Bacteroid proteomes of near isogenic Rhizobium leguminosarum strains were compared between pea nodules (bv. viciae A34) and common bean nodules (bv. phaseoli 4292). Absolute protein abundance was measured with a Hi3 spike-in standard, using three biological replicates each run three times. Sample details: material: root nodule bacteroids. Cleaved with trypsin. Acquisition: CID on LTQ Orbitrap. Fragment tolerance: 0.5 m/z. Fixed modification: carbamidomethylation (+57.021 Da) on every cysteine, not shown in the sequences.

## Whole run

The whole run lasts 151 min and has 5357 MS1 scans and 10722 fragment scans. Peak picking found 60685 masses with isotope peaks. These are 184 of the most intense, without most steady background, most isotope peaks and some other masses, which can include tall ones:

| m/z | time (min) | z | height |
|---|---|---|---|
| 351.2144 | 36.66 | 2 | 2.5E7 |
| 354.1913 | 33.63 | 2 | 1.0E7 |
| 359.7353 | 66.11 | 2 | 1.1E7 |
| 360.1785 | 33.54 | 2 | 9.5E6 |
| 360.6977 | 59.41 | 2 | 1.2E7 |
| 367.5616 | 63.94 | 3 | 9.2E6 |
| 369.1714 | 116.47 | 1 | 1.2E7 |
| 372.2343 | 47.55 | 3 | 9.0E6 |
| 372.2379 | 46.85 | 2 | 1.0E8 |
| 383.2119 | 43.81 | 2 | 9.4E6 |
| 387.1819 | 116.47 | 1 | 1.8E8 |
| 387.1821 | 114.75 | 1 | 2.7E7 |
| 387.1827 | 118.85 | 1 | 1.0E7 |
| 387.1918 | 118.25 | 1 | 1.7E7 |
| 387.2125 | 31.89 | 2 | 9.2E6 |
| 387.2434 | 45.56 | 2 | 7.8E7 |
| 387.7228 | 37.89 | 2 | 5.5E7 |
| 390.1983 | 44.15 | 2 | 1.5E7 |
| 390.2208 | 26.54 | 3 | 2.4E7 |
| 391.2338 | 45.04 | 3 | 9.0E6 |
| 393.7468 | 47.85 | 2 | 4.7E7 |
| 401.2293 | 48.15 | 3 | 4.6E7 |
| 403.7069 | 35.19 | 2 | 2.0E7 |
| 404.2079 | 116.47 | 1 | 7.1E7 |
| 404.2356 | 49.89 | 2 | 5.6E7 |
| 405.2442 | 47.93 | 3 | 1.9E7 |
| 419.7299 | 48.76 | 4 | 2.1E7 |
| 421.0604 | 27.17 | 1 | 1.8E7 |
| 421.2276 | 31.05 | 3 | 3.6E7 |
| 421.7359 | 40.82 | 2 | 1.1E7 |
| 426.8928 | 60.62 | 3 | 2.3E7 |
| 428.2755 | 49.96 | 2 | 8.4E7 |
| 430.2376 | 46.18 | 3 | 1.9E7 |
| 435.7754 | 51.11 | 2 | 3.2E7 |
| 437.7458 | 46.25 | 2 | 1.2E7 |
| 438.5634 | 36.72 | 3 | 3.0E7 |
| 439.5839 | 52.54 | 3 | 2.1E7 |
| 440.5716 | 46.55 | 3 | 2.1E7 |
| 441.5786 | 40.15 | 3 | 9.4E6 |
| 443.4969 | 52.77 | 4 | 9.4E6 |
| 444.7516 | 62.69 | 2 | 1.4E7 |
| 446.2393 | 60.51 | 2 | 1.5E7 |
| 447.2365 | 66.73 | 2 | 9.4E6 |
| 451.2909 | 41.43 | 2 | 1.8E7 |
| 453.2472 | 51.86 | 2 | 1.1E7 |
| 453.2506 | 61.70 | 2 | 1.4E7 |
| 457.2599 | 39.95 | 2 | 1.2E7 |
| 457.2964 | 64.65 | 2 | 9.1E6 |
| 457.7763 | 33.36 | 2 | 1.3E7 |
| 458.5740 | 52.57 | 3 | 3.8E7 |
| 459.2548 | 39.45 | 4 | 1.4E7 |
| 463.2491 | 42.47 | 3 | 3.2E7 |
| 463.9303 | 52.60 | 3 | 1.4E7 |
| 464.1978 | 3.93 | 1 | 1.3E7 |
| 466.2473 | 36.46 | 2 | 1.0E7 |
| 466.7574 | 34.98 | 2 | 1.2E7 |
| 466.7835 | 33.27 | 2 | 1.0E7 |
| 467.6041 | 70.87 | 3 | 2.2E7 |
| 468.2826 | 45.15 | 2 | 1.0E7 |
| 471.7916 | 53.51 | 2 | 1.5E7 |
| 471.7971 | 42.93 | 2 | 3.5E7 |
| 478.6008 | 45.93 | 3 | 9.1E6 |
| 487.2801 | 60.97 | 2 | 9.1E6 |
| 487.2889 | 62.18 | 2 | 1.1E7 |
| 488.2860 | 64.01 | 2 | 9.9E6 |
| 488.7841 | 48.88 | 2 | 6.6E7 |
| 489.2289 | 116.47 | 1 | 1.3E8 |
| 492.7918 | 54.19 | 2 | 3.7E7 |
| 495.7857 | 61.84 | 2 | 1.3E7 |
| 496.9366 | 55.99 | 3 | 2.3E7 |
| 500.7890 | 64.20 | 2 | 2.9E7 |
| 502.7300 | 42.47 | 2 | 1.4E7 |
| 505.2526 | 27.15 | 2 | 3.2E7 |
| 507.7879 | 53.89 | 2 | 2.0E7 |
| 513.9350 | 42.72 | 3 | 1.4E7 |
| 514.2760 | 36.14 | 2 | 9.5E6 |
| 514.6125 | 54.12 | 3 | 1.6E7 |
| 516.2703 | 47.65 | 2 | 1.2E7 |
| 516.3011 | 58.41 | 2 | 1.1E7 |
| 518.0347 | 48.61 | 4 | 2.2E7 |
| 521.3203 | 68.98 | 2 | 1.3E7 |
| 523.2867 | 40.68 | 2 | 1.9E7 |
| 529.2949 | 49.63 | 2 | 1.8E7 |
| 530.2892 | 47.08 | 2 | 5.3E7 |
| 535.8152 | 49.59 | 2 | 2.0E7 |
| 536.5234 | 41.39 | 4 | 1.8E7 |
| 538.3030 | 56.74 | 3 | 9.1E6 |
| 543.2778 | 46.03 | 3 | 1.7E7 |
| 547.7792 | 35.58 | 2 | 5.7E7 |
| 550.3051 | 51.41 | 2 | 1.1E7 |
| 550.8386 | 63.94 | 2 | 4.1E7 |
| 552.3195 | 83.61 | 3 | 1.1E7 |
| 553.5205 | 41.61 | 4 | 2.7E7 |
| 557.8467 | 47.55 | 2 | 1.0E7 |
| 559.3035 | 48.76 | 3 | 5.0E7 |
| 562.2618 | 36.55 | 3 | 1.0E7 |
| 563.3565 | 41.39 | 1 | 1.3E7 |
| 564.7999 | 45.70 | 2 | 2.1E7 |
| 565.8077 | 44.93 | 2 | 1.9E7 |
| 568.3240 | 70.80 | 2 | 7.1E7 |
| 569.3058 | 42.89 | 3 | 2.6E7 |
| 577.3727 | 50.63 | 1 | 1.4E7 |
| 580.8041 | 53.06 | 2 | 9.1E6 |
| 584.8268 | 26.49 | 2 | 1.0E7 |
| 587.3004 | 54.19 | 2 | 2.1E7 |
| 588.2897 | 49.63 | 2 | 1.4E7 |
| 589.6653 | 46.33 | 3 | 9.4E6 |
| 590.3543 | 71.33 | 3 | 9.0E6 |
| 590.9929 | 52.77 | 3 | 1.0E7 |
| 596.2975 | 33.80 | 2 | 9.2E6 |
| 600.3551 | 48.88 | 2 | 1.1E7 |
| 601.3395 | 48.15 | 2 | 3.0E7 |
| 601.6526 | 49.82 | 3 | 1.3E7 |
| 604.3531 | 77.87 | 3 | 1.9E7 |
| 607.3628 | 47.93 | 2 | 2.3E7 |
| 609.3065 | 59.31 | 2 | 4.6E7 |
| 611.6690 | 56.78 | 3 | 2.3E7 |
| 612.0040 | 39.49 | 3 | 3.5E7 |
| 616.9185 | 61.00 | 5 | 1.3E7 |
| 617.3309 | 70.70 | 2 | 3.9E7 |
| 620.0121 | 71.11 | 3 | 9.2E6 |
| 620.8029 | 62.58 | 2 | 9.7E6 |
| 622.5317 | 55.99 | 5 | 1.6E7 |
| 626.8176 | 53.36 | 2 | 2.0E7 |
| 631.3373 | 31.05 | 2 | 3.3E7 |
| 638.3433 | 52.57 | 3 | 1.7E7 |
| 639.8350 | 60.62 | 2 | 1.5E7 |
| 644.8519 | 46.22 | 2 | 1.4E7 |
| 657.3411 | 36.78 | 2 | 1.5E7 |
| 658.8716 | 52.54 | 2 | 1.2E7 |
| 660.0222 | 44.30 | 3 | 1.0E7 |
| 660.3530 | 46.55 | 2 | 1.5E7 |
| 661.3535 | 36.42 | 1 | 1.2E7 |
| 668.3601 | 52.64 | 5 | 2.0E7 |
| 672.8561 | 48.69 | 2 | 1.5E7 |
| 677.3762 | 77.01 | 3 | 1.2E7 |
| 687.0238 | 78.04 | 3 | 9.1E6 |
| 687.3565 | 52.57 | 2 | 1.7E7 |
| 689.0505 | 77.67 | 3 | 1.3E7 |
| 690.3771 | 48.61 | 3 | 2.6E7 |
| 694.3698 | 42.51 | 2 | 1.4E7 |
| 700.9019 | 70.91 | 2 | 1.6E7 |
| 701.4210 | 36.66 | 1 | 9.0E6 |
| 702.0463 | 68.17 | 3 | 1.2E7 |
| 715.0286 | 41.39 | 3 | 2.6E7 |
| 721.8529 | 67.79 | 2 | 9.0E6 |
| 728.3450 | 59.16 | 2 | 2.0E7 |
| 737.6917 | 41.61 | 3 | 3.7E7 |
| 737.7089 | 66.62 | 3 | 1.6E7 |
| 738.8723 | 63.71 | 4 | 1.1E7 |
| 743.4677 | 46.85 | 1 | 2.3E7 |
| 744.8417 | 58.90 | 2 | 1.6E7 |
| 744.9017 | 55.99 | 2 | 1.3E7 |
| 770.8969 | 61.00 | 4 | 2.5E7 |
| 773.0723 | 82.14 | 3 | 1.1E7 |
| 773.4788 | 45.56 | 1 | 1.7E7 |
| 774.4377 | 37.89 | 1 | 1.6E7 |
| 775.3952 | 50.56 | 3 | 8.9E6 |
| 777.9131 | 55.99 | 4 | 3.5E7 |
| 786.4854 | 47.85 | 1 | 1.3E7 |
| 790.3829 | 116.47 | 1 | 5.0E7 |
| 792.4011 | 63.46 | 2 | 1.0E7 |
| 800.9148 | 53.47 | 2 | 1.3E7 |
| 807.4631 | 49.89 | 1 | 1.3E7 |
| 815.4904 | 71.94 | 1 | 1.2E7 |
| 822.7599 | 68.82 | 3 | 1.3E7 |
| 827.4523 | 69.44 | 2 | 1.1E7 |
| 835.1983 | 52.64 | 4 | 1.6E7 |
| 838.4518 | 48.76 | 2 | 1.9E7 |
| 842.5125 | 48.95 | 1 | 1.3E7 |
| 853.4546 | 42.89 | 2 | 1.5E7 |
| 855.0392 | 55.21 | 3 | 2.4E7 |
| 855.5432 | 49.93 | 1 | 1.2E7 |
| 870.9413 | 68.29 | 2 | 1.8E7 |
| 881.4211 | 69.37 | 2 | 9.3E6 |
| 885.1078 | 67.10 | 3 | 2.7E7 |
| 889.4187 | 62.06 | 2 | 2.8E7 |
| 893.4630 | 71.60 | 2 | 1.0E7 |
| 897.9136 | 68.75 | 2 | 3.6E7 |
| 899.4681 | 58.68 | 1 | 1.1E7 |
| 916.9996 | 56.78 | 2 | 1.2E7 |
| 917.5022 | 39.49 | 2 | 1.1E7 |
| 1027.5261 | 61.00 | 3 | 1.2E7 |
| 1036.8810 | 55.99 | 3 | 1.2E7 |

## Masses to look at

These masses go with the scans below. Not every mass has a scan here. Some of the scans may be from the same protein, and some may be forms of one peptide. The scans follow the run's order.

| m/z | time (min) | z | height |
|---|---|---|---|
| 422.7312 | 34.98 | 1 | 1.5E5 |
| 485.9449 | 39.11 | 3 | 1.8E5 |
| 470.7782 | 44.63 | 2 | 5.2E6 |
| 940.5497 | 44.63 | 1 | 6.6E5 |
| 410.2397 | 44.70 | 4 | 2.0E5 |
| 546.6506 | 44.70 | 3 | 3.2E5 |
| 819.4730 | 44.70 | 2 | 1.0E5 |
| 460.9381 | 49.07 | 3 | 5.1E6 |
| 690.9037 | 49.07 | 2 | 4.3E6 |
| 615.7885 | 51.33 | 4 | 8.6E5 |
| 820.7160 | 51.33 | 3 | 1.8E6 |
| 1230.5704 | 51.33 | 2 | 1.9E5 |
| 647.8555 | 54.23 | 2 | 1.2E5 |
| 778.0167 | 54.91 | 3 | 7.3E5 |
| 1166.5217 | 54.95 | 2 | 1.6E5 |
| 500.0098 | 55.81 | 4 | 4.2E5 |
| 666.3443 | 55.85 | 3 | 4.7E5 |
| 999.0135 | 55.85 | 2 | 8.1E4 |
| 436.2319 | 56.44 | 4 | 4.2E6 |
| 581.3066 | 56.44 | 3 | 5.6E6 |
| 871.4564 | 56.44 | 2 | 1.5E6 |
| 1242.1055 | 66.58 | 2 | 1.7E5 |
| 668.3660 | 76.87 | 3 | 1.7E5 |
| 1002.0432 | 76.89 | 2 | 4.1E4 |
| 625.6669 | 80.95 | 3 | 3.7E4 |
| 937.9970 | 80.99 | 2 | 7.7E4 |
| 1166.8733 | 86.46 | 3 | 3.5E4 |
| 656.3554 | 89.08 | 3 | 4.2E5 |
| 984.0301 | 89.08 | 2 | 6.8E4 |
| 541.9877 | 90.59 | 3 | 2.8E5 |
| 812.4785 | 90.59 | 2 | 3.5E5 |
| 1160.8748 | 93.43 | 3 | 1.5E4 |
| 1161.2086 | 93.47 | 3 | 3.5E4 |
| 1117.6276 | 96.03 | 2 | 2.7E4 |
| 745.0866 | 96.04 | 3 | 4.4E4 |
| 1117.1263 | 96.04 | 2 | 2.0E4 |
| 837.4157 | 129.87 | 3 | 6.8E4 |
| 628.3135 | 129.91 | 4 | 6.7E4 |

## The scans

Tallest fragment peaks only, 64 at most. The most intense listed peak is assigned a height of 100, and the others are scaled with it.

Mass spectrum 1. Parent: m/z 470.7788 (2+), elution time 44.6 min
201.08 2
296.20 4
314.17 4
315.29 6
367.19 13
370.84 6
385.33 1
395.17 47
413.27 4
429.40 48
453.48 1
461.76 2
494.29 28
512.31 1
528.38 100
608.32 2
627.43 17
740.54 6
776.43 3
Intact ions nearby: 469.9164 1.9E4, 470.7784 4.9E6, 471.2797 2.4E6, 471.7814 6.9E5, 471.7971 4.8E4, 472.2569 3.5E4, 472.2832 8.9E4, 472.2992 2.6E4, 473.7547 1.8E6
Marked peaks:
315.29  y3
429.40  y4
528.38  y5
627.43  y6
740.54  y7
370.84  y7++
314.17  b3
413.27  b4
512.31  b5
296.20  b3-H2O
494.29  b5-H2O
608.32  b6-H2O
776.43  b8-H2O
Rank 1: EALVVNPAK
Conf.: 99%
From: Nitrogenase molybdenum-iron protein beta chain (GGE66_006885, A0A7W9ZZT6)

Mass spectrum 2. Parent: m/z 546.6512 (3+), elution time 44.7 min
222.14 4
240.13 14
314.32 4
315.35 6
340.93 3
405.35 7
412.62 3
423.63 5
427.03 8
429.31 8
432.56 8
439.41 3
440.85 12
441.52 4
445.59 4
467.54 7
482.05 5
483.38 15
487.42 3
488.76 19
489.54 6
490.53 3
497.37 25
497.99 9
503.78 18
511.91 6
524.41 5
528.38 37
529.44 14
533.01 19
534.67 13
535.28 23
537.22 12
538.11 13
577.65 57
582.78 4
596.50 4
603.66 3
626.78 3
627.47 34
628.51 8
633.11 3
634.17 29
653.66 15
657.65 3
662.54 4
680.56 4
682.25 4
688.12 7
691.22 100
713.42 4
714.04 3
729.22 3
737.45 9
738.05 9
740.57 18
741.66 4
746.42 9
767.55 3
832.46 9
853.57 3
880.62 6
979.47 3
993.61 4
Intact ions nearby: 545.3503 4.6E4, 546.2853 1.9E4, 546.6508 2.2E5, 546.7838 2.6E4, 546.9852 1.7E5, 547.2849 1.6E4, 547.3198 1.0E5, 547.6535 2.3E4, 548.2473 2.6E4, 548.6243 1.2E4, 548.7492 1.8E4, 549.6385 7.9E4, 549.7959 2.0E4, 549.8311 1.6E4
Against scan 1, this peptide measures about 697.39 Da heavier. Shared peaks include scan 1's y3, y4, y5, y6 and y7.
Marked peaks:
315.35  y3
429.31  y4
528.38  y5
627.47  y6
740.57  y7
577.65  y11++
634.17  y12++
691.22  y13++
503.78  y14+++
662.54  b12++
240.13  b2-H2O
524.41  b5-H2O
440.85  b8-H2O++
497.37  b9-H2O++
653.66  b12-H2O++
737.45  b14-H2O++
529.44  y5 iso1
628.51  y6 iso1
741.66  y7 iso1
Rank 1: EKNLGREALVVNPAK
Conf.: 98%
From: Nitrogenase molybdenum-iron protein beta chain (GGE66_006885, A0A7W9ZZT6)

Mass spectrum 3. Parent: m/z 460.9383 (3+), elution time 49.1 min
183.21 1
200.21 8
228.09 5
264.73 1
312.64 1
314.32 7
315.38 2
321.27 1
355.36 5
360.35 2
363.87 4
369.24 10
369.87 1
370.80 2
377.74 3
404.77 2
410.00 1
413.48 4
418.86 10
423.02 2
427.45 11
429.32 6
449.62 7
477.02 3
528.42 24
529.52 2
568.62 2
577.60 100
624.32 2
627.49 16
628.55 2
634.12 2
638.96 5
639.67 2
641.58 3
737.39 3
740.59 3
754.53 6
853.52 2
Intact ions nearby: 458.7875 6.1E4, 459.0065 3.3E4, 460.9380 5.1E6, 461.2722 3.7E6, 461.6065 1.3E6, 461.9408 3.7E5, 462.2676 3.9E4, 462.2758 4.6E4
Relative to scan 2, the neutral mass is about 257.14 Da lighter. Shared peaks include that scan's y4, y5, y6, y7, y11++ and y12++.
Marked peaks:
429.32  y4
528.42  y5
627.49  y6
314.32  y6++
740.59  y7
370.80  y7++
577.60  y11++
634.12  y12++
228.09  b2
641.58  b6
754.53  b7
377.74  b7++
427.45  b8++
477.02  b9++
529.52  y5 iso1
628.55  y6 iso1
Rank 1: NLGREALVVNPAK
Conf.: 99%
From: Nitrogenase molybdenum-iron protein beta chain (GGE66_006885, A0A7W9ZZT6)

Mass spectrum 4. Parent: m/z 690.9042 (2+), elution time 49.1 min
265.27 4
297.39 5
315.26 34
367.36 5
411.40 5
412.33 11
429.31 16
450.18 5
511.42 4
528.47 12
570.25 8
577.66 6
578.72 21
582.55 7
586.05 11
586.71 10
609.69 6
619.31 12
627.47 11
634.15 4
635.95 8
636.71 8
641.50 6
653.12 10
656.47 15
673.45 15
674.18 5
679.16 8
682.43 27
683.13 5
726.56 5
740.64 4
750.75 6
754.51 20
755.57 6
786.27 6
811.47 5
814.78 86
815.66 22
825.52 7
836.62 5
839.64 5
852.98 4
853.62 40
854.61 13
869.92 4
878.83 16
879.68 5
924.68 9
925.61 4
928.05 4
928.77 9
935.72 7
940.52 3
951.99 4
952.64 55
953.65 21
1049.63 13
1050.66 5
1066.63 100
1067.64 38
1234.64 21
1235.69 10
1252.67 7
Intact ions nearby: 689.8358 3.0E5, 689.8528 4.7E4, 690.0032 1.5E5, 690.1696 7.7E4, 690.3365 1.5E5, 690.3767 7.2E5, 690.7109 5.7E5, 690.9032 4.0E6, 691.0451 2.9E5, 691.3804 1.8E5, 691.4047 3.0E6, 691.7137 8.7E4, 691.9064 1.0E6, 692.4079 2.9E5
Same neutral mass as scan 3, at another charge and at about the same time. The peaks in common include scan 3's b6, b7, y4, y5, y6, y7, y11++ and y12++.
Marked peaks:
315.26  y3
429.31  y4
528.47  y5
627.47  y6
740.64  y7
577.66  y11++
634.15  y12++
570.25  b5
641.50  b6
754.51  b7
853.62  b8
952.64  b9
1066.63  b10
1234.64  b12
411.40  y4-H2O
412.33  y4-NH3
511.42  y5-NH3
836.62  b8-NH3
935.72  b9-NH3
1049.63  b10-NH3
726.56  a7
825.52  a8
924.68  a9
755.57  b7 iso1
854.61  b8 iso1
953.65  b9 iso1
1050.66  b10-NH3 iso1
1067.64  b10 iso1
1235.69  b12 iso1
Rank 1: NLGREALVVNPAK
Conf.: 99%
From: Nitrogenase molybdenum-iron protein beta chain (GGE66_006885, A0A7W9ZZT6)

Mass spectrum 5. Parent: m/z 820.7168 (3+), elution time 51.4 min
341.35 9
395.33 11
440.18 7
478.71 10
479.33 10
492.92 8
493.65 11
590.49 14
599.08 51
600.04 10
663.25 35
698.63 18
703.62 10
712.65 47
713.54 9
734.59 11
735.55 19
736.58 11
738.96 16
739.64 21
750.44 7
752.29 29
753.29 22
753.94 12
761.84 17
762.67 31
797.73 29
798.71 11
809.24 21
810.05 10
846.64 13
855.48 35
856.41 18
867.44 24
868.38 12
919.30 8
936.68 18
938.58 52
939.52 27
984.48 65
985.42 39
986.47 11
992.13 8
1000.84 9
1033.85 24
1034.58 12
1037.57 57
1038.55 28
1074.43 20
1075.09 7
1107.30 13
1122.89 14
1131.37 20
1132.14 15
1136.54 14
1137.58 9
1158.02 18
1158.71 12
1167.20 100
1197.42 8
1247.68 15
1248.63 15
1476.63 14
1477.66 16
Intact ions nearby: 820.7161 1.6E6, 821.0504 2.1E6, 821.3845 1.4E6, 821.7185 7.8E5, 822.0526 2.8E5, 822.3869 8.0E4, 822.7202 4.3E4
Marked peaks:
395.33  y3
752.29  y6
867.44  y7
938.58  y8
1037.57  y9
1136.54  y10
1476.63  y13
738.96  y13++
1000.84  y17++
1074.43  y18++
1131.37  y19++
750.44  b6
984.48  b8
492.92  b8++
599.08  b10++
663.25  b11++
712.65  b12++
761.84  b13++
797.73  b14++
919.30  b16++
1107.30  b19++
1247.68  y11-NH3
868.38  y7 iso1
939.52  y8 iso1
985.42  b8 iso1
1038.55  y9 iso1
1137.58  y10 iso1
1477.66  y13 iso1
Rank 1: KANFECPHPDQVVADQNDFTK
Conf.: 99%
From: Nitrogenase molybdenum-iron protein beta chain (GGE66_006885, A0A7W9ZZT6)

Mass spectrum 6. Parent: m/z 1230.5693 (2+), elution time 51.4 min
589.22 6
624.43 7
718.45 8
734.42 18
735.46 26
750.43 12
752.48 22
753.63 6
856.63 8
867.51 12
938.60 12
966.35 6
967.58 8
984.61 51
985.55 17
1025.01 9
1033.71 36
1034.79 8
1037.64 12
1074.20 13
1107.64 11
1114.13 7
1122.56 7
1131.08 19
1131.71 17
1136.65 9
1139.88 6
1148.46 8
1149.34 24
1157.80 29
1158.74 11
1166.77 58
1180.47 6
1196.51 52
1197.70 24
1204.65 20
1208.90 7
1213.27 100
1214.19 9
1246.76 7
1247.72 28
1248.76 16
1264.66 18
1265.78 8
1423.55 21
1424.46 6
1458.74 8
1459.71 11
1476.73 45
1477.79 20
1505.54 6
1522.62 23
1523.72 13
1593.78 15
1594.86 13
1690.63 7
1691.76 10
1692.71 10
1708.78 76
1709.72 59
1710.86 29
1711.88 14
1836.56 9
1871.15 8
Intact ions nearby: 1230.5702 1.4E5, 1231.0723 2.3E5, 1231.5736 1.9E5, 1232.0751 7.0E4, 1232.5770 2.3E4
Same neutral mass as scan 5, at another charge and at about the same time. The peaks in common include scan 5's y6, y7, y8, y9, y10, y13, y18++ and y19++.
Marked peaks:
624.43  y5
752.48  y6
867.51  y7
938.60  y8
1037.64  y9
1136.65  y10
1264.66  y11
1476.73  y13
1710.86  y15
1074.20  y18++
1131.08  y19++
1166.77  y20++
750.43  b6
984.61  b8
1196.51  b10
1423.55  b12
1522.62  b13
1593.78  b14
1708.78  b15
1033.71  b18++
734.42  y6-H2O
735.46  y6-NH3
1246.76  y11-H2O
1247.72  y11-NH3
1458.74  y13-H2O
1459.71  y13-NH3
966.35  b8-H2O
1691.76  b15-NH3
753.63  y6 iso1
985.55  b8 iso1
1197.70  b10 iso1
1248.76  y11-NH3 iso1
1265.78  y11 iso1
1424.46  b12 iso1
1477.79  y13 iso1
1523.72  b13 iso1
1594.86  b14 iso1
1692.71  b15-NH3 iso1
1709.72  b15 iso1
1711.88  y15 iso1
Rank 1: KANFECPHPDQVVADQNDFTK
Conf.: 99%
From: Nitrogenase molybdenum-iron protein beta chain (GGE66_006885, A0A7W9ZZT6)

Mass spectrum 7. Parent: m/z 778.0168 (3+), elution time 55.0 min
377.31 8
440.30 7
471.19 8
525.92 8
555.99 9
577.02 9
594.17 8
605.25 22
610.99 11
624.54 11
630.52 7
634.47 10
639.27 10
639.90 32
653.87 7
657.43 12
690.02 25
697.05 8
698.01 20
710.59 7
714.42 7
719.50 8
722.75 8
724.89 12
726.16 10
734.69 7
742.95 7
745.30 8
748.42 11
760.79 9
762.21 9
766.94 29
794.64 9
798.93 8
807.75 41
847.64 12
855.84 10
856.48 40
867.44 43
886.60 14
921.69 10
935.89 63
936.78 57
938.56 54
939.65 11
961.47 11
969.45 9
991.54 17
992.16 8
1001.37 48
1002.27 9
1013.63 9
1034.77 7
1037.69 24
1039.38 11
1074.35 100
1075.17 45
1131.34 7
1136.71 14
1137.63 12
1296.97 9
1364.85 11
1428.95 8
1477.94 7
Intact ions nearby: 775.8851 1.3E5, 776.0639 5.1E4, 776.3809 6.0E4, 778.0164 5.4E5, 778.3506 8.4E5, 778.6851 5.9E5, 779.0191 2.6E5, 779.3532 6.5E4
Against scan 6, this peptide measures about 128.10 Da lighter. The peaks in common include that scan's y7, y8, y9, y10, y18++ and y19++. Moved by the same mass, divided by the ion's charge: scan 6's b8 to 856.48 (b7 here), b18++ to 969.45 (b17++ here).
Marked peaks:
867.44  y7
938.56  y8
1037.69  y9
1136.71  y10
807.75  y14++
855.84  y15++
935.89  y16++
1074.35  y18++
1131.34  y19++
719.50  b6
856.48  b7
698.01  b12++
969.45  b17++
991.54  y17-H2O++
605.25  b5-NH3
939.65  y8 iso1
1137.63  y10 iso1
Rank 1: ANFECPHPDQVVADQNDFTK
Conf.: 99%
From: Nitrogenase molybdenum-iron protein beta chain (GGE66_006885, A0A7W9ZZT6)

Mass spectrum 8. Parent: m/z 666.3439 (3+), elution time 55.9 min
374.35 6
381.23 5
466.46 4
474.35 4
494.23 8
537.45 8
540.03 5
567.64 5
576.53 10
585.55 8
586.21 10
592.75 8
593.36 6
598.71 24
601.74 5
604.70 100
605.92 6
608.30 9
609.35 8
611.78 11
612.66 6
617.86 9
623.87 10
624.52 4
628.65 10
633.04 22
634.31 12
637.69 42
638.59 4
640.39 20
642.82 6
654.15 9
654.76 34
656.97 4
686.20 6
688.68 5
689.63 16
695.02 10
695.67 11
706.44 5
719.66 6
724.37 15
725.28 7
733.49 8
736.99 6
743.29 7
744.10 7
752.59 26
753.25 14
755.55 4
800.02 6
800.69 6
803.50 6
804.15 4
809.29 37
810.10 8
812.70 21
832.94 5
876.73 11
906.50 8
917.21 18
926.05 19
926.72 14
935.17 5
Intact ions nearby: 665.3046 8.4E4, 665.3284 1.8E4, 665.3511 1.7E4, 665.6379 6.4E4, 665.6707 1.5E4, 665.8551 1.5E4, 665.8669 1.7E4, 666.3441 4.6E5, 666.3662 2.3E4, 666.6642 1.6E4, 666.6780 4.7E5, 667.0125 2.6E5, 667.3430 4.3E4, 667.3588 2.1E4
Marked peaks:
374.35  y3
733.49  y6
537.45  y9++
637.69  y11++
695.02  y12++
752.59  y13++
809.29  y14++
604.70  y16+++
381.23  b4
494.23  b5
724.37  b7
576.53  b11++
633.04  b12++
689.63  b13++
812.70  b15++
876.73  b16++
926.05  b17++
617.86  b17+++
623.87  b12-H2O++
725.28  b7 iso1
Rank 1: ADGHIDDAERALIMDKVK
Conf.: 99%
From: Tellurite resistance TerB family protein (EHI47_24175, A0A444HSL3)

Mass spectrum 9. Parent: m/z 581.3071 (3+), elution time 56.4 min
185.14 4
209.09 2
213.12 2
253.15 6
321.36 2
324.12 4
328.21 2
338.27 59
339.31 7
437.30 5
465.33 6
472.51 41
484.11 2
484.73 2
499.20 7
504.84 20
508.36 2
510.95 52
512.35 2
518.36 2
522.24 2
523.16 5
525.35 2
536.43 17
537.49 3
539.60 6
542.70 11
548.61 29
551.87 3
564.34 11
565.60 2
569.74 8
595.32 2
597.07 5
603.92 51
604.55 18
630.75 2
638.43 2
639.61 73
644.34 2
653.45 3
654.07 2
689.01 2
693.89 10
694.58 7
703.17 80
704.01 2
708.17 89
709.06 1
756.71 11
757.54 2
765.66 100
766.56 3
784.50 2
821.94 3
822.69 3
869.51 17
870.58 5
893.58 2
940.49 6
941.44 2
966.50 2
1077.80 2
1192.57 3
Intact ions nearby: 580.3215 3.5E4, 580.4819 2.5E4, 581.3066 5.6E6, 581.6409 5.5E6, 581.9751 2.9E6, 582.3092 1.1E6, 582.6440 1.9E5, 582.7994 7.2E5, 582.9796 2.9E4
Marked peaks:
338.27  y2
564.34  y4
603.92  y9++
639.61  y10++
708.17  y11++
472.51  y11+++
765.66  y12++
510.95  y12+++
821.94  y13++
548.61  y13+++
328.21  b3
465.33  b4
536.43  b5
893.58  b8
525.35  b9++
703.17  b12++
784.50  b13++
756.71  y12-H2O++
504.84  y12-H2O+++
518.36  b5-H2O
693.89  b12-H2O++
185.14  a2
542.70  y13-H2O+++ or y13-NH3+++
537.49  b5 iso1
Rank 1: VLDHAPLFREPEYR
Conf.: 99%
From: Nitrogenase molybdenum-iron protein beta chain (GGE66_006885, A0A7W9ZZT6)

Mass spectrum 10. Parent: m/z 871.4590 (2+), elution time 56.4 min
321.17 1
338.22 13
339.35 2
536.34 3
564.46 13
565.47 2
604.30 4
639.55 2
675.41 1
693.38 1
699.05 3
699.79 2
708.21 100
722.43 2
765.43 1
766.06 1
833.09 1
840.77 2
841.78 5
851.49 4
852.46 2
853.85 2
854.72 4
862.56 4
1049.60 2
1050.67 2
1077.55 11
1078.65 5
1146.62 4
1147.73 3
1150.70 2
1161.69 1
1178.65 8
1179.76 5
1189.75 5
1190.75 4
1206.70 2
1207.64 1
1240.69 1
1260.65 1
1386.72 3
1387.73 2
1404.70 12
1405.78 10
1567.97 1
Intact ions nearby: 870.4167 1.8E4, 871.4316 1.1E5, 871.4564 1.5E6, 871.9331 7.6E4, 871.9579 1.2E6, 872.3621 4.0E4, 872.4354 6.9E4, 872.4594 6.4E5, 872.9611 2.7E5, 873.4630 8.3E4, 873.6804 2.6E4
Same neutral mass as scan 9, at another charge and at about the same time. Recurring here: that scan's b5, y2, y4, y9++, y10++ and y11++.
Marked peaks:
338.22  y2
564.46  y4
693.38  y5
1206.70  y9
604.30  y9++
639.55  y10++
708.21  y11++
536.34  b5
1049.60  b9
1178.65  b10
1404.70  b12
1189.75  y9-NH3
699.05  y11-H2O++
1161.69  b10-NH3
1386.72  b12-H2O
862.56  p-H2O++
565.47  y4 iso1
1050.67  b9 iso1
1179.76  b10 iso1
1190.75  y9-NH3 iso1
1207.64  y9 iso1
1405.78  b12 iso1
Rank 1: VLDHAPLFREPEYR
Conf.: 99%
From: Nitrogenase molybdenum-iron protein beta chain (GGE66_006885, A0A7W9ZZT6)

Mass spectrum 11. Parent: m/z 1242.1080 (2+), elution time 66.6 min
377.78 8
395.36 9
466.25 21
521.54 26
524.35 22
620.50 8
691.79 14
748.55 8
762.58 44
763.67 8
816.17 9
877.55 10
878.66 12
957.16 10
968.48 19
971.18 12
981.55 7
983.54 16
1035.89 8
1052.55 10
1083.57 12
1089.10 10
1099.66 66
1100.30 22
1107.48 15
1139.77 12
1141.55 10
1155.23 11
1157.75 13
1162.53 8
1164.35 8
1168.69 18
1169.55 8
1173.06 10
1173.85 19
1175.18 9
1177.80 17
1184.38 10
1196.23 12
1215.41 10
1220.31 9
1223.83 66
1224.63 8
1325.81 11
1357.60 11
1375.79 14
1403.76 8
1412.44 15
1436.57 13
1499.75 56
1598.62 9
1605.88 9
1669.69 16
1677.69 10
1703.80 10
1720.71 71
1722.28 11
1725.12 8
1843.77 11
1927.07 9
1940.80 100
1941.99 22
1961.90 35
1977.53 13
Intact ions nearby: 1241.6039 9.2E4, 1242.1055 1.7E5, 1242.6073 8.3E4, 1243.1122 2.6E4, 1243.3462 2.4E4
Marked peaks:
521.54  y5
620.50  y6
762.58  y8
877.55  y9
1107.48  y11
1325.81  y13
1499.75  y15
1598.62  y16
1669.69  y17
1843.77  y19
1940.80  y20
971.18  y20++
1035.89  y21++
1099.66  y22++
1173.06  y23++
983.54  b9
1157.75  b11
1375.79  b13
1605.88  b15
1720.71  b16
1961.90  b19
981.55  b19++
1083.57  b21++
1168.69  b23++
1164.35  y23-H2O++
395.36  b3-H2O
524.35  b4-H2O
1052.55  b10-H2O
1139.77  b11-H2O
1357.60  b13-H2O
1703.80  b16-NH3
763.67  y8 iso1
1941.99  y20 iso1
Rank 1: HFKEPSSAVSSSMTEDAAVFGGLK selected as M+1
Conf.: 99%
From: Nitrogenase molybdenum-iron protein beta chain (GGE66_006885, A0A7W9ZZT6)

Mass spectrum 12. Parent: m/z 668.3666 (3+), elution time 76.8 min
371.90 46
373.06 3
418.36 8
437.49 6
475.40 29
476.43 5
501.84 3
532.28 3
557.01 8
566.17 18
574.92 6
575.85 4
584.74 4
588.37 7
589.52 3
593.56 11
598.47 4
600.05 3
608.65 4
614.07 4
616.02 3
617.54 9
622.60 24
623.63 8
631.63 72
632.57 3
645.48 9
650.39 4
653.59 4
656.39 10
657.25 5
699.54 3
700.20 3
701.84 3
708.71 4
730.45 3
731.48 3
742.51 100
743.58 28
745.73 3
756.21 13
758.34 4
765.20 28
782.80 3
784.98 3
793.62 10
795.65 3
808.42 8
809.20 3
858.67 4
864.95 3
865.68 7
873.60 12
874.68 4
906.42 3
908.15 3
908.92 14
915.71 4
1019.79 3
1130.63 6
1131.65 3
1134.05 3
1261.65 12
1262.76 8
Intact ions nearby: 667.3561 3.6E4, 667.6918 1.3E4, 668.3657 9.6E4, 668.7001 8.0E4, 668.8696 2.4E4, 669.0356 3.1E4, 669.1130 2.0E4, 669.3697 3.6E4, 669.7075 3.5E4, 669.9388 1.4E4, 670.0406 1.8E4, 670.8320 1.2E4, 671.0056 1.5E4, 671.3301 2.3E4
Marked peaks:
418.36  y4
475.40  y5
588.37  y6
645.48  y7
742.51  y8
371.90  y8++
873.60  y9
437.49  y9++
598.47  b5
858.67  b7
915.71  b8
1130.63  b10
566.17  b10++
1261.65  b11
631.63  b11++
765.20  b14++
793.62  b15++
865.68  b17++
557.01  b10-H2O++
622.60  b11-H2O++
756.21  b14-H2O++
476.43  y5 iso1
589.52  y6 iso1
743.58  y8 iso1
874.68  y9 iso1
1131.65  b10 iso1
1262.76  b11 iso1
Rank 1: KLLDQFLGSQMPGLGGSVR
Conf.: 99%
From: Tellurite resistance TerB family protein (EHI47_24175, A0A444HSL3)

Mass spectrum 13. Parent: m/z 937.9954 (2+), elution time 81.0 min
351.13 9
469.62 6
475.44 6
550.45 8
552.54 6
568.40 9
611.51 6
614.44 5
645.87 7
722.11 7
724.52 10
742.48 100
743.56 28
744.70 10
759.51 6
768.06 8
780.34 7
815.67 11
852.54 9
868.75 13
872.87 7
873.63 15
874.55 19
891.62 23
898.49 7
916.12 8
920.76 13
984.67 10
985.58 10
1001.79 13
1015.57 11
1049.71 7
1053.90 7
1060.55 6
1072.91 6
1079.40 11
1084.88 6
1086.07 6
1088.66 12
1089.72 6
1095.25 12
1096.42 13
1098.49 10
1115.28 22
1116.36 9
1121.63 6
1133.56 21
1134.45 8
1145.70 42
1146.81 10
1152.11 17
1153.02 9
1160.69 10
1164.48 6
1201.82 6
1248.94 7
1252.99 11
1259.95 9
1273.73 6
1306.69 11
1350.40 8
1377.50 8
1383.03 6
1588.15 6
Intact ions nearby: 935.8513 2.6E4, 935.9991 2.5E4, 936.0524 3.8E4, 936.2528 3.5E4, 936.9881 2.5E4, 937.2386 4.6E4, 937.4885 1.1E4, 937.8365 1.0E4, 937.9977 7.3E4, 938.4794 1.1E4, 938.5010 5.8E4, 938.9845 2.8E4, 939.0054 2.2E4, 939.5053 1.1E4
Compared with scan 12, this peptide measures about 128.10 Da lighter. The peaks in common include that scan's y5, y8 and y9. Moved by the same mass: that scan's b11 to 1133.56 (b10 here).
Marked peaks:
475.44  y5
742.48  y8
873.63  y9
1001.79  y10
1088.66  y11
1145.70  y12
874.55  b8
1133.56  b10
724.52  y8-H2O
759.51  a7
984.67  b9-H2O or y10-NH3
743.56  y8 iso1
1089.72  y11 iso1
1134.45  b10 iso1
1146.81  y12 iso1
Rank 1: LLDQFLGSQMPGLGGSVR
Conf.: 90%
From: Tellurite resistance TerB family protein (EHI47_24175, A0A444HSL3)

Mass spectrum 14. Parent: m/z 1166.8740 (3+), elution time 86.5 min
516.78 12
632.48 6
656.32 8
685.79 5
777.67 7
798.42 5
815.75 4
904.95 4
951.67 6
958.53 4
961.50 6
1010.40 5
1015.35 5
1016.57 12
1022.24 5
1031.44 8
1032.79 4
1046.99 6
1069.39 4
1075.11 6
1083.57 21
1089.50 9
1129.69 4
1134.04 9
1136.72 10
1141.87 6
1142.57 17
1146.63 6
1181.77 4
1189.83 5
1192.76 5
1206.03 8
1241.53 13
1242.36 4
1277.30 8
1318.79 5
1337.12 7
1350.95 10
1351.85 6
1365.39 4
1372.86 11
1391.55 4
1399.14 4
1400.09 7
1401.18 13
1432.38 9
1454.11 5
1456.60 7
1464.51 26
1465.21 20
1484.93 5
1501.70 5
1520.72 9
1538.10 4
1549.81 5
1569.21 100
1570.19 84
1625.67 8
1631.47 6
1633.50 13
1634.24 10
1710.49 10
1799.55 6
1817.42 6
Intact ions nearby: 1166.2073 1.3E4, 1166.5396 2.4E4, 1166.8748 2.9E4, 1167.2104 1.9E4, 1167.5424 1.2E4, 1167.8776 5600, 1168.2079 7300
Marked peaks:
1016.57  y8
1206.03  y21++
1277.30  y23++
1350.95  y24++
1400.09  y25++
1464.51  y27++
1520.72  y28++
1569.21  y29++
1633.50  y30++
1089.50  y30+++
1015.35  b10
1136.72  y31-H2O+++
1083.57  y30-H2O+++ or y30-NH3+++
1241.53  y22++ or b24++
Rank 1: ACQPLGAVFAAAGFEQTM(+15.99)SFVHGSQGCVAYYR selected as M+2
Conf.: 85%
From: Nitrogenase molybdenum-iron protein beta chain (GGE66_006885, A0A7W9ZZT6)

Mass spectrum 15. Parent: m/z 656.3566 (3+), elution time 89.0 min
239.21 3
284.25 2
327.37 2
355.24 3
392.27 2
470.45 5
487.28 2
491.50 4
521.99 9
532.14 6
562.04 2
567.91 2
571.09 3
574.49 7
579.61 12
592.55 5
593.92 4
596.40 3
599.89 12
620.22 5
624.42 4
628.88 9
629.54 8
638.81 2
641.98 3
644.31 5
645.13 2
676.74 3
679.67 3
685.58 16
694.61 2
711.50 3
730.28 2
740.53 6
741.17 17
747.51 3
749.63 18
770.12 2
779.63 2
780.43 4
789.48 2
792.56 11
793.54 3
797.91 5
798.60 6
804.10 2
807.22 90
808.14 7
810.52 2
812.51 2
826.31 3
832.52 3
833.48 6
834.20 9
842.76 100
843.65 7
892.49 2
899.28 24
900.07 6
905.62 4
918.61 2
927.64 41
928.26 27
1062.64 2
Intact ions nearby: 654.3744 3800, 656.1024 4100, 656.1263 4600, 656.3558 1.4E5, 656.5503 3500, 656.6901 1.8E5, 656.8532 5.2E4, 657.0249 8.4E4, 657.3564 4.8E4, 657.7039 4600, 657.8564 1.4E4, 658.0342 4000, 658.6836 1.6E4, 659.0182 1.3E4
Marked peaks:
392.27  y4
905.62  y9
521.99  y10++
628.88  y12++
685.58  y13++
749.63  y14++
807.22  y15++
842.76  y16++
899.28  y17++
599.89  y17+++
927.64  y18++
284.25  b3
355.24  b4
470.45  b5
711.50  b7
810.52  b8
1062.64  b10
579.61  y11++ or b11-H2O++
792.56  y8 or b8-H2O
Rank 1: LGLADQLVDHIEATVSSAK
Conf.: 99%
From: Tellurite resistance TerB family protein (EHI47_24175, A0A444HSL3)

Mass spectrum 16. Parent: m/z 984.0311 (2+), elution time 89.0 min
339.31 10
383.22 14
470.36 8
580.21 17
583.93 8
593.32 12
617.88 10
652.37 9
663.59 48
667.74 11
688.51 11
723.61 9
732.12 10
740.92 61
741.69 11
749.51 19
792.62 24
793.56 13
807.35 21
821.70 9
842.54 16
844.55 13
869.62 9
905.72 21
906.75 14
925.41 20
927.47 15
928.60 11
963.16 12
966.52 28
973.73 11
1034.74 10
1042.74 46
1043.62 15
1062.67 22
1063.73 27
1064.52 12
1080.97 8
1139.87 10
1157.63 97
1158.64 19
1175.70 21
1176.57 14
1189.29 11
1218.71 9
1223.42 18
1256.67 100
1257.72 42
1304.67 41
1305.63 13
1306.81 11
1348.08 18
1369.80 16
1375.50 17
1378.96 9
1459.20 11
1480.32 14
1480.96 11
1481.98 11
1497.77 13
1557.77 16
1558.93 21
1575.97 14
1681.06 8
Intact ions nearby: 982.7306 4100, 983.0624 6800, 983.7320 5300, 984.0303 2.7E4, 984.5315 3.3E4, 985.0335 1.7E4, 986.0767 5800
Same neutral mass as scan 15, in a different charge state and at about the same time. Shared peaks include that scan's b5, b10, y9, y14++, y16++ and y18++.
Marked peaks:
663.59  y7
905.72  y9
1042.74  y10
1157.63  y11
1256.67  y12
1369.80  y13
1497.77  y14
749.51  y14++
842.54  y16++
927.47  y18++
470.36  b5
925.41  b9
1062.67  b10
1175.70  b11
1304.67  b12
1575.97  b15
1557.77  b15-H2O
1558.93  b15-NH3
792.62  y8 or b8-H2O
906.75  y9 iso1
1043.62  y10 iso1
1176.57  b11 iso1
1257.72  y12 iso1
1305.63  b12 iso1
Rank 1: LGLADQLVDHIEATVSSAK
Conf.: 99%
From: Tellurite resistance TerB family protein (EHI47_24175, A0A444HSL3)

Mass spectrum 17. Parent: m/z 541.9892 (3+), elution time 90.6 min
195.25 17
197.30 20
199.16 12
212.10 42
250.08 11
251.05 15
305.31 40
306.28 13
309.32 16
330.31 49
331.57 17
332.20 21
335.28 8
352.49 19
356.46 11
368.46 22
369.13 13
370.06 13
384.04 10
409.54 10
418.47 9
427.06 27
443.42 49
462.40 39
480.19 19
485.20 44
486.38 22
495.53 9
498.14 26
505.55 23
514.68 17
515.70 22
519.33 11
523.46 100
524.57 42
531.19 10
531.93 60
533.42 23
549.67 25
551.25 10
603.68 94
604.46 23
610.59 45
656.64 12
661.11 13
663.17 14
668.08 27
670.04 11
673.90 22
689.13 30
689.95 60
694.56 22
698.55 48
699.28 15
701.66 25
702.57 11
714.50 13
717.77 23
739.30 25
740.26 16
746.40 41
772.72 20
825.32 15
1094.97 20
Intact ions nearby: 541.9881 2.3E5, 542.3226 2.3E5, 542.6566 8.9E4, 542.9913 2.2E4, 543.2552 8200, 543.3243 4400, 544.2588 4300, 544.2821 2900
Marked peaks:
305.31  y3
531.19  y5
701.66  y7
443.42  y9++
698.55  y15++
739.30  b8
427.06  b9++
462.40  b10++
603.68  b13++
689.13  b15++
212.10  b2-NH3
702.57  y7 iso1
Rank 1: NNPLATGAIAAVLLGTK
Conf.: 99%
From: Tellurite resistance TerB family protein (EHI47_24175, A0A444HSL3)

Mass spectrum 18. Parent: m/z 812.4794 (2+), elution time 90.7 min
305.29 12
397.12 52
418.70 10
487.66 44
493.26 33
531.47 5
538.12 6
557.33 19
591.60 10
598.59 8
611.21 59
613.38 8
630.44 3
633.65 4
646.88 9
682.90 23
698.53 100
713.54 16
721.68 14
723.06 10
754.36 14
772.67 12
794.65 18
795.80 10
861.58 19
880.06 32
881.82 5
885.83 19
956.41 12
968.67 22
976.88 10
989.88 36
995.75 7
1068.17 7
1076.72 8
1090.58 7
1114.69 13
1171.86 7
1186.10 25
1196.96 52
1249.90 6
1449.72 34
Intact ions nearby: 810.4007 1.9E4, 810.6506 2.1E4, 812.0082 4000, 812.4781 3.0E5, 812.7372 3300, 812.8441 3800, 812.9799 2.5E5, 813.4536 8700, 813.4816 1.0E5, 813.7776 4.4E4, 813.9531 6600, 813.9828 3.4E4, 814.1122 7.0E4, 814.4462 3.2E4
Same neutral mass as scan 17, in a different charge state and at about the same time. Recurring here: that scan's y3, y5 and y15++.
Marked peaks:
305.29  y3
531.47  y5
630.44  y6
772.67  y8
885.83  y9
1114.69  y12
1186.10  y13
698.53  y15++
611.21  b6
613.38  y6-NH3
995.75  y11-H2O
493.26  b5-NH3
1076.72  b12-NH3
Rank 1: NNPLATGAIAAVLLGTK
Conf.: 99%
From: Tellurite resistance TerB family protein (EHI47_24175, A0A444HSL3)

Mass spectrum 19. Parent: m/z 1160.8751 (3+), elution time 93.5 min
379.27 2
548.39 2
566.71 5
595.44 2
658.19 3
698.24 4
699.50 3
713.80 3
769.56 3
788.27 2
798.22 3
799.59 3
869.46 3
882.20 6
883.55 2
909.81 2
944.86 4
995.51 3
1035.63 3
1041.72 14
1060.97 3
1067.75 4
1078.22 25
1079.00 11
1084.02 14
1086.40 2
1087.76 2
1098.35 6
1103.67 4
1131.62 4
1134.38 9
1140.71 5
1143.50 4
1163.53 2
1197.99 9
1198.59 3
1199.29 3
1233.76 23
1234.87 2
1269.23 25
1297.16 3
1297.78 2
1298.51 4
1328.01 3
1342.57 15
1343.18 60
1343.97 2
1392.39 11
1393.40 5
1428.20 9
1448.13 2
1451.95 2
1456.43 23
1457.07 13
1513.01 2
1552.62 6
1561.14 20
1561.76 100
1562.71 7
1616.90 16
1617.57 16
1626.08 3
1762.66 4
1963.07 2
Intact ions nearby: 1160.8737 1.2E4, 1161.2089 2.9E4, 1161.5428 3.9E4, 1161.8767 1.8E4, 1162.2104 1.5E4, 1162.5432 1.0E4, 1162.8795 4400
Marked peaks:
1103.67  y9
1134.38  y19++
1197.99  y21++
1233.76  y22++
1269.23  y23++
1342.57  y24++
1392.39  y25++
1456.43  y27++
1513.01  y28++
1561.14  y29++
698.24  b7
1297.16  b25++
1143.50  y10-NH3
1078.22  y30-H2O+++ or y30-NH3+++
Rank 1: ACQPLGAVFAAAGFEQTMSFVHGSQGCVAYYR
Conf.: 90%
From: Nitrogenase molybdenum-iron protein beta chain (GGE66_006885, A0A7W9ZZT6)

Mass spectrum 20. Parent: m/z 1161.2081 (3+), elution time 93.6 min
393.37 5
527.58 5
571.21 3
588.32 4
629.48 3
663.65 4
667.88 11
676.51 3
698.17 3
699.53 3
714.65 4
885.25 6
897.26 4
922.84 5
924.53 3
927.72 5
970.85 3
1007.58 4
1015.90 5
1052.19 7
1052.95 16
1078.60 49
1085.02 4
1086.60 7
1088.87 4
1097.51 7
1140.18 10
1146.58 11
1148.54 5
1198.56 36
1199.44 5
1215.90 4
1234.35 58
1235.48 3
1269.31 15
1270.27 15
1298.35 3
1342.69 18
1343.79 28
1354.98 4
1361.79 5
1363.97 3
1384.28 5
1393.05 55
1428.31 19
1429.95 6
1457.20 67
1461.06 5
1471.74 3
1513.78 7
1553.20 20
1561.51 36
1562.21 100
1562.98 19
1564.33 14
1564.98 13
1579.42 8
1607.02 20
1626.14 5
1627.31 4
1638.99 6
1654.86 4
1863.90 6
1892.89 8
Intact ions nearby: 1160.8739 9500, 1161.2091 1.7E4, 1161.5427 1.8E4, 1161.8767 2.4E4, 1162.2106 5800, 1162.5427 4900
Marked peaks:
699.53  y12++
1863.90  y16
1198.56  y21++
1234.35  y22++
1269.31  y23++
1393.05  y25++
1428.31  y26++
1562.21  y29++
698.17  b7
1086.60  b11
1361.79  b14
1553.20  y29-NH3++ or y29-H2O++
Rank 1: ACQPLGAVFAAAGFEQTMSFVHGSQ(+0.98)GCVAYYR
Conf.: 75%
From: Nitrogenase molybdenum-iron protein beta chain (GGE66_006885, A0A7W9ZZT6), if the peptide is right

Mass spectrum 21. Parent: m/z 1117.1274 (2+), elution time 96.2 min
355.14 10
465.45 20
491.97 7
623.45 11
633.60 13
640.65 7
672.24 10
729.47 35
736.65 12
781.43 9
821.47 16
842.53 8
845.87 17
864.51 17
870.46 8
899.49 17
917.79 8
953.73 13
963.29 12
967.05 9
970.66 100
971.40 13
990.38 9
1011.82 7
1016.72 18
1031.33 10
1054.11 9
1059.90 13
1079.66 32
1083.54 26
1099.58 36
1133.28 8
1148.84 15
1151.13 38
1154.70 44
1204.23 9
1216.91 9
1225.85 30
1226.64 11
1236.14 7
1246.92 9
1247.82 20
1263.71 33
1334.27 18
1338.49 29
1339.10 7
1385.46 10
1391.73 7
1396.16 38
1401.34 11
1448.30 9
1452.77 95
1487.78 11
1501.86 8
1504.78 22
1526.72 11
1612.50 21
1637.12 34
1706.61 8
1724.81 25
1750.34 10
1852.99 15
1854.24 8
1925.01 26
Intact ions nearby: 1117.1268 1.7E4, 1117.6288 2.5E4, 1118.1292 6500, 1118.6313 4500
Marked peaks:
672.24  y5
729.47  y6
842.53  y7
899.49  y8
970.66  y9
1083.54  y10
1154.70  y11
1225.85  y12
1396.16  y14
1452.77  y15
1637.12  y17
781.43  b9
1079.66  b13
1263.71  b15
1391.73  b17
1504.78  b18
1724.81  b20
1852.99  b21
821.47  b10-NH3
1487.78  b18-NH3
640.65  a8
Rank 1: GIAGNALAIGGLAAIAGLGYQAYK
Conf.: 99%
From: Tellurite resistance TerB family protein (EHI47_24175, A0A444HSL3)

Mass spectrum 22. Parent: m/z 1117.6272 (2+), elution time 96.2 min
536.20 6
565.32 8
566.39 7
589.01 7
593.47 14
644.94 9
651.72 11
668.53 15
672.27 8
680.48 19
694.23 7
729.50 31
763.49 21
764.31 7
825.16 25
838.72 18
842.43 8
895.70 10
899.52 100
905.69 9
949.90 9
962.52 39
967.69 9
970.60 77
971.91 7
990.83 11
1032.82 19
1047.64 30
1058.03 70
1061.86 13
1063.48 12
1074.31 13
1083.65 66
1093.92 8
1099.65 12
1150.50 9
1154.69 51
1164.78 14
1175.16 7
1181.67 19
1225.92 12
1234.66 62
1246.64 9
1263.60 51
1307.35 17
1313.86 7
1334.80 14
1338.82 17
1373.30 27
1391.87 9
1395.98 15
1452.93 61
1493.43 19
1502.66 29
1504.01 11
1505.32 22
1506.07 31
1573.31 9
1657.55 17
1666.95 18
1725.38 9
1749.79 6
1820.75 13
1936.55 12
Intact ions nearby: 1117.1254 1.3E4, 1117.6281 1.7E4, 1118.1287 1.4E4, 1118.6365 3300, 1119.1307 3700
Marked peaks:
672.27  y5
729.50  y6
842.43  y7
899.52  y8
970.60  y9
1083.65  y10
1154.69  y11
1338.82  y13
1395.98  y14
1452.93  y15
668.53  b8
838.72  b10
895.70  b11
1334.80  b16
1391.87  b17
763.49  b9-H2O
764.31  b9-H2O iso1
Rank 1: GIAGNALAIGGLAAIAGLGYQAYK selected as M+1
Conf.: 99%
From: Tellurite resistance TerB family protein (EHI47_24175, A0A444HSL3)

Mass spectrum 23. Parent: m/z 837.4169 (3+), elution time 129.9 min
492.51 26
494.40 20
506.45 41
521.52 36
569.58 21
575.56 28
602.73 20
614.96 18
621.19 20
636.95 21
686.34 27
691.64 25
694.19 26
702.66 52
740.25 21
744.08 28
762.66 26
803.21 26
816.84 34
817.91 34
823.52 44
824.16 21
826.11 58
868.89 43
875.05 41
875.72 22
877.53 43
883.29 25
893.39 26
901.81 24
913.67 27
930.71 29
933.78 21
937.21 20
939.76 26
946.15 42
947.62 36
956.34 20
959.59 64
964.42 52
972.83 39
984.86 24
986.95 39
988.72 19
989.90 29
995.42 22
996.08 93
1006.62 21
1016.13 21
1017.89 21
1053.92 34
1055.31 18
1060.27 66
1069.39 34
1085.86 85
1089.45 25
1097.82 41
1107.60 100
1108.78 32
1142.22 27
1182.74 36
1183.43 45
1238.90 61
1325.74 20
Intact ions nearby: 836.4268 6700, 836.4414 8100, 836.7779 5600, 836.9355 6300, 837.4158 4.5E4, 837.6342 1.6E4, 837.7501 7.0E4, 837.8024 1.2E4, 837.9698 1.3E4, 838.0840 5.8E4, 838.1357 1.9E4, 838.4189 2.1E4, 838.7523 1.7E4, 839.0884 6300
Marked peaks:
521.52  y5
691.64  y7
762.66  y8
877.53  y9
1006.62  y10
1107.60  y11
1238.90  y12
1325.74  y13
893.39  y18++
506.45  b9++
636.95  b12++
702.66  b13++
875.05  b16++
946.15  b18++
1069.39  b20++
1097.82  b21++
1182.74  b23++
744.08  b14-H2O++
1108.78  y11 iso1
Rank 1: HFKEPSSVVSSSMTEDAAVFGGLK
Conf.: 99%
From: a variant or close relative of Nitrogenase molybdenum-iron protein beta chain (GGE66_006885, A0A7W9ZZT6)

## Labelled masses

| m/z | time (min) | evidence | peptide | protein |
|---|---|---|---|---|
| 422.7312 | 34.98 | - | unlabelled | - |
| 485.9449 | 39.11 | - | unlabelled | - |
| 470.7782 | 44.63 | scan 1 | EALVVNPAK | Nitrogenase molybdenum-iron protein beta chain (A0A7W9ZZT6) |
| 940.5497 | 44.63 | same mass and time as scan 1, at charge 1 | EALVVNPAK | Nitrogenase molybdenum-iron protein beta chain (A0A7W9ZZT6) |
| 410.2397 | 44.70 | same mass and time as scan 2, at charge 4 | EKNLGREALVVNPAK | Nitrogenase molybdenum-iron protein beta chain (A0A7W9ZZT6) |
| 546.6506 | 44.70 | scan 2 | EKNLGREALVVNPAK | Nitrogenase molybdenum-iron protein beta chain (A0A7W9ZZT6) |
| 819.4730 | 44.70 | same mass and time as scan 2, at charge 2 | EKNLGREALVVNPAK | Nitrogenase molybdenum-iron protein beta chain (A0A7W9ZZT6) |
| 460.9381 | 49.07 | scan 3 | NLGREALVVNPAK | Nitrogenase molybdenum-iron protein beta chain (A0A7W9ZZT6) |
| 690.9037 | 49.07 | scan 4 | NLGREALVVNPAK | Nitrogenase molybdenum-iron protein beta chain (A0A7W9ZZT6) |
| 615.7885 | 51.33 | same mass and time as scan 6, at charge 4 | KANFECPHPDQVVADQNDFTK | Nitrogenase molybdenum-iron protein beta chain (A0A7W9ZZT6) |
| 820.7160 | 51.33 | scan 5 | KANFECPHPDQVVADQNDFTK | Nitrogenase molybdenum-iron protein beta chain (A0A7W9ZZT6) |
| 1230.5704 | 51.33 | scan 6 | KANFECPHPDQVVADQNDFTK | Nitrogenase molybdenum-iron protein beta chain (A0A7W9ZZT6) |
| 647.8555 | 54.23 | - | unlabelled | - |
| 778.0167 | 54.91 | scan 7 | ANFECPHPDQVVADQNDFTK | Nitrogenase molybdenum-iron protein beta chain (A0A7W9ZZT6) |
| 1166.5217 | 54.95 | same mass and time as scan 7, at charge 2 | ANFECPHPDQVVADQNDFTK | Nitrogenase molybdenum-iron protein beta chain (A0A7W9ZZT6) |
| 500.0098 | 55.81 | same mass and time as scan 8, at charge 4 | ADGHIDDAERALIMDKVK | Tellurite resistance TerB family protein (A0A444HSL3) |
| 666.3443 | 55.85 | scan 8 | ADGHIDDAERALIMDKVK | Tellurite resistance TerB family protein (A0A444HSL3) |
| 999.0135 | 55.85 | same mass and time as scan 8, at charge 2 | ADGHIDDAERALIMDKVK | Tellurite resistance TerB family protein (A0A444HSL3) |
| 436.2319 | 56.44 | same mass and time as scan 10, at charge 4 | VLDHAPLFREPEYR | Nitrogenase molybdenum-iron protein beta chain (A0A7W9ZZT6) |
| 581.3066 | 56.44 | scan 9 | VLDHAPLFREPEYR | Nitrogenase molybdenum-iron protein beta chain (A0A7W9ZZT6) |
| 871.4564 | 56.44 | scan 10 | VLDHAPLFREPEYR | Nitrogenase molybdenum-iron protein beta chain (A0A7W9ZZT6) |
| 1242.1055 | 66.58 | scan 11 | HFKEPSSAVSSSMTEDAAVFGGLK selected as M+1 | Nitrogenase molybdenum-iron protein beta chain (A0A7W9ZZT6) |
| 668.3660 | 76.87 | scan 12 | KLLDQFLGSQMPGLGGSVR | Tellurite resistance TerB family protein (A0A444HSL3) |
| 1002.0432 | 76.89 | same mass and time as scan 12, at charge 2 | KLLDQFLGSQMPGLGGSVR | Tellurite resistance TerB family protein (A0A444HSL3) |
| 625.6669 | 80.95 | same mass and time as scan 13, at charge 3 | LLDQFLGSQMPGLGGSVR | Tellurite resistance TerB family protein (A0A444HSL3) |
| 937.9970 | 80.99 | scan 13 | LLDQFLGSQMPGLGGSVR | Tellurite resistance TerB family protein (A0A444HSL3) |
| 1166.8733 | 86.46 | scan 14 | ACQPLGAVFAAAGFEQTM(+15.99)SFVHGSQGCVAYYR selected as M+2 | Nitrogenase molybdenum-iron protein beta chain (A0A7W9ZZT6) |
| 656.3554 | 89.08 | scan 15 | LGLADQLVDHIEATVSSAK | Tellurite resistance TerB family protein (A0A444HSL3) |
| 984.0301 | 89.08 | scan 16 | LGLADQLVDHIEATVSSAK | Tellurite resistance TerB family protein (A0A444HSL3) |
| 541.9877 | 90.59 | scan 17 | NNPLATGAIAAVLLGTK | Tellurite resistance TerB family protein (A0A444HSL3) |
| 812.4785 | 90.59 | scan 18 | NNPLATGAIAAVLLGTK | Tellurite resistance TerB family protein (A0A444HSL3) |
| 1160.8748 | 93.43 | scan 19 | ACQPLGAVFAAAGFEQTMSFVHGSQGCVAYYR | Nitrogenase molybdenum-iron protein beta chain (A0A7W9ZZT6) |
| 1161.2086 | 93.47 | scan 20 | ACQPLGAVFAAAGFEQTMSFVHGSQ(+0.98)GCVAYYR (uncertain) | Nitrogenase molybdenum-iron protein beta chain (A0A7W9ZZT6), if the peptide is right |
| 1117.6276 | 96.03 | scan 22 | GIAGNALAIGGLAAIAGLGYQAYK selected as M+1 | Tellurite resistance TerB family protein (A0A444HSL3) |
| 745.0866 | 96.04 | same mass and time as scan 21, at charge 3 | GIAGNALAIGGLAAIAGLGYQAYK | Tellurite resistance TerB family protein (A0A444HSL3) |
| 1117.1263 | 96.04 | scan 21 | GIAGNALAIGGLAAIAGLGYQAYK | Tellurite resistance TerB family protein (A0A444HSL3) |
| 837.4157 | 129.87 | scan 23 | HFKEPSSVVSSSMTEDAAVFGGLK | a variant or close relative of Nitrogenase molybdenum-iron protein beta chain (A0A7W9ZZT6) |
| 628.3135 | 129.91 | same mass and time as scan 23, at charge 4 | HFKEPSSVVSSSMTEDAAVFGGLK | a variant or close relative of Nitrogenase molybdenum-iron protein beta chain (A0A7W9ZZT6) |

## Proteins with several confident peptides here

- Scans 1, 2, 3, 4, 5, 6, 7, 9, 10, 11, 14, 19 and 23: 9 peptides of Nitrogenase molybdenum-iron protein beta chain (GGE66_006885, A0A7W9ZZT6) or of its close relatives. Scan 20 may belong here too.
- Scans 8, 12, 13, 15, 16, 17, 18, 21 and 22: 6 peptides of Tellurite resistance TerB family protein (EHI47_24175, A0A444HSL3). These scans cover residues 6-24, 36-52, 56-79, 135-152 and 216-234 of its 239 residues.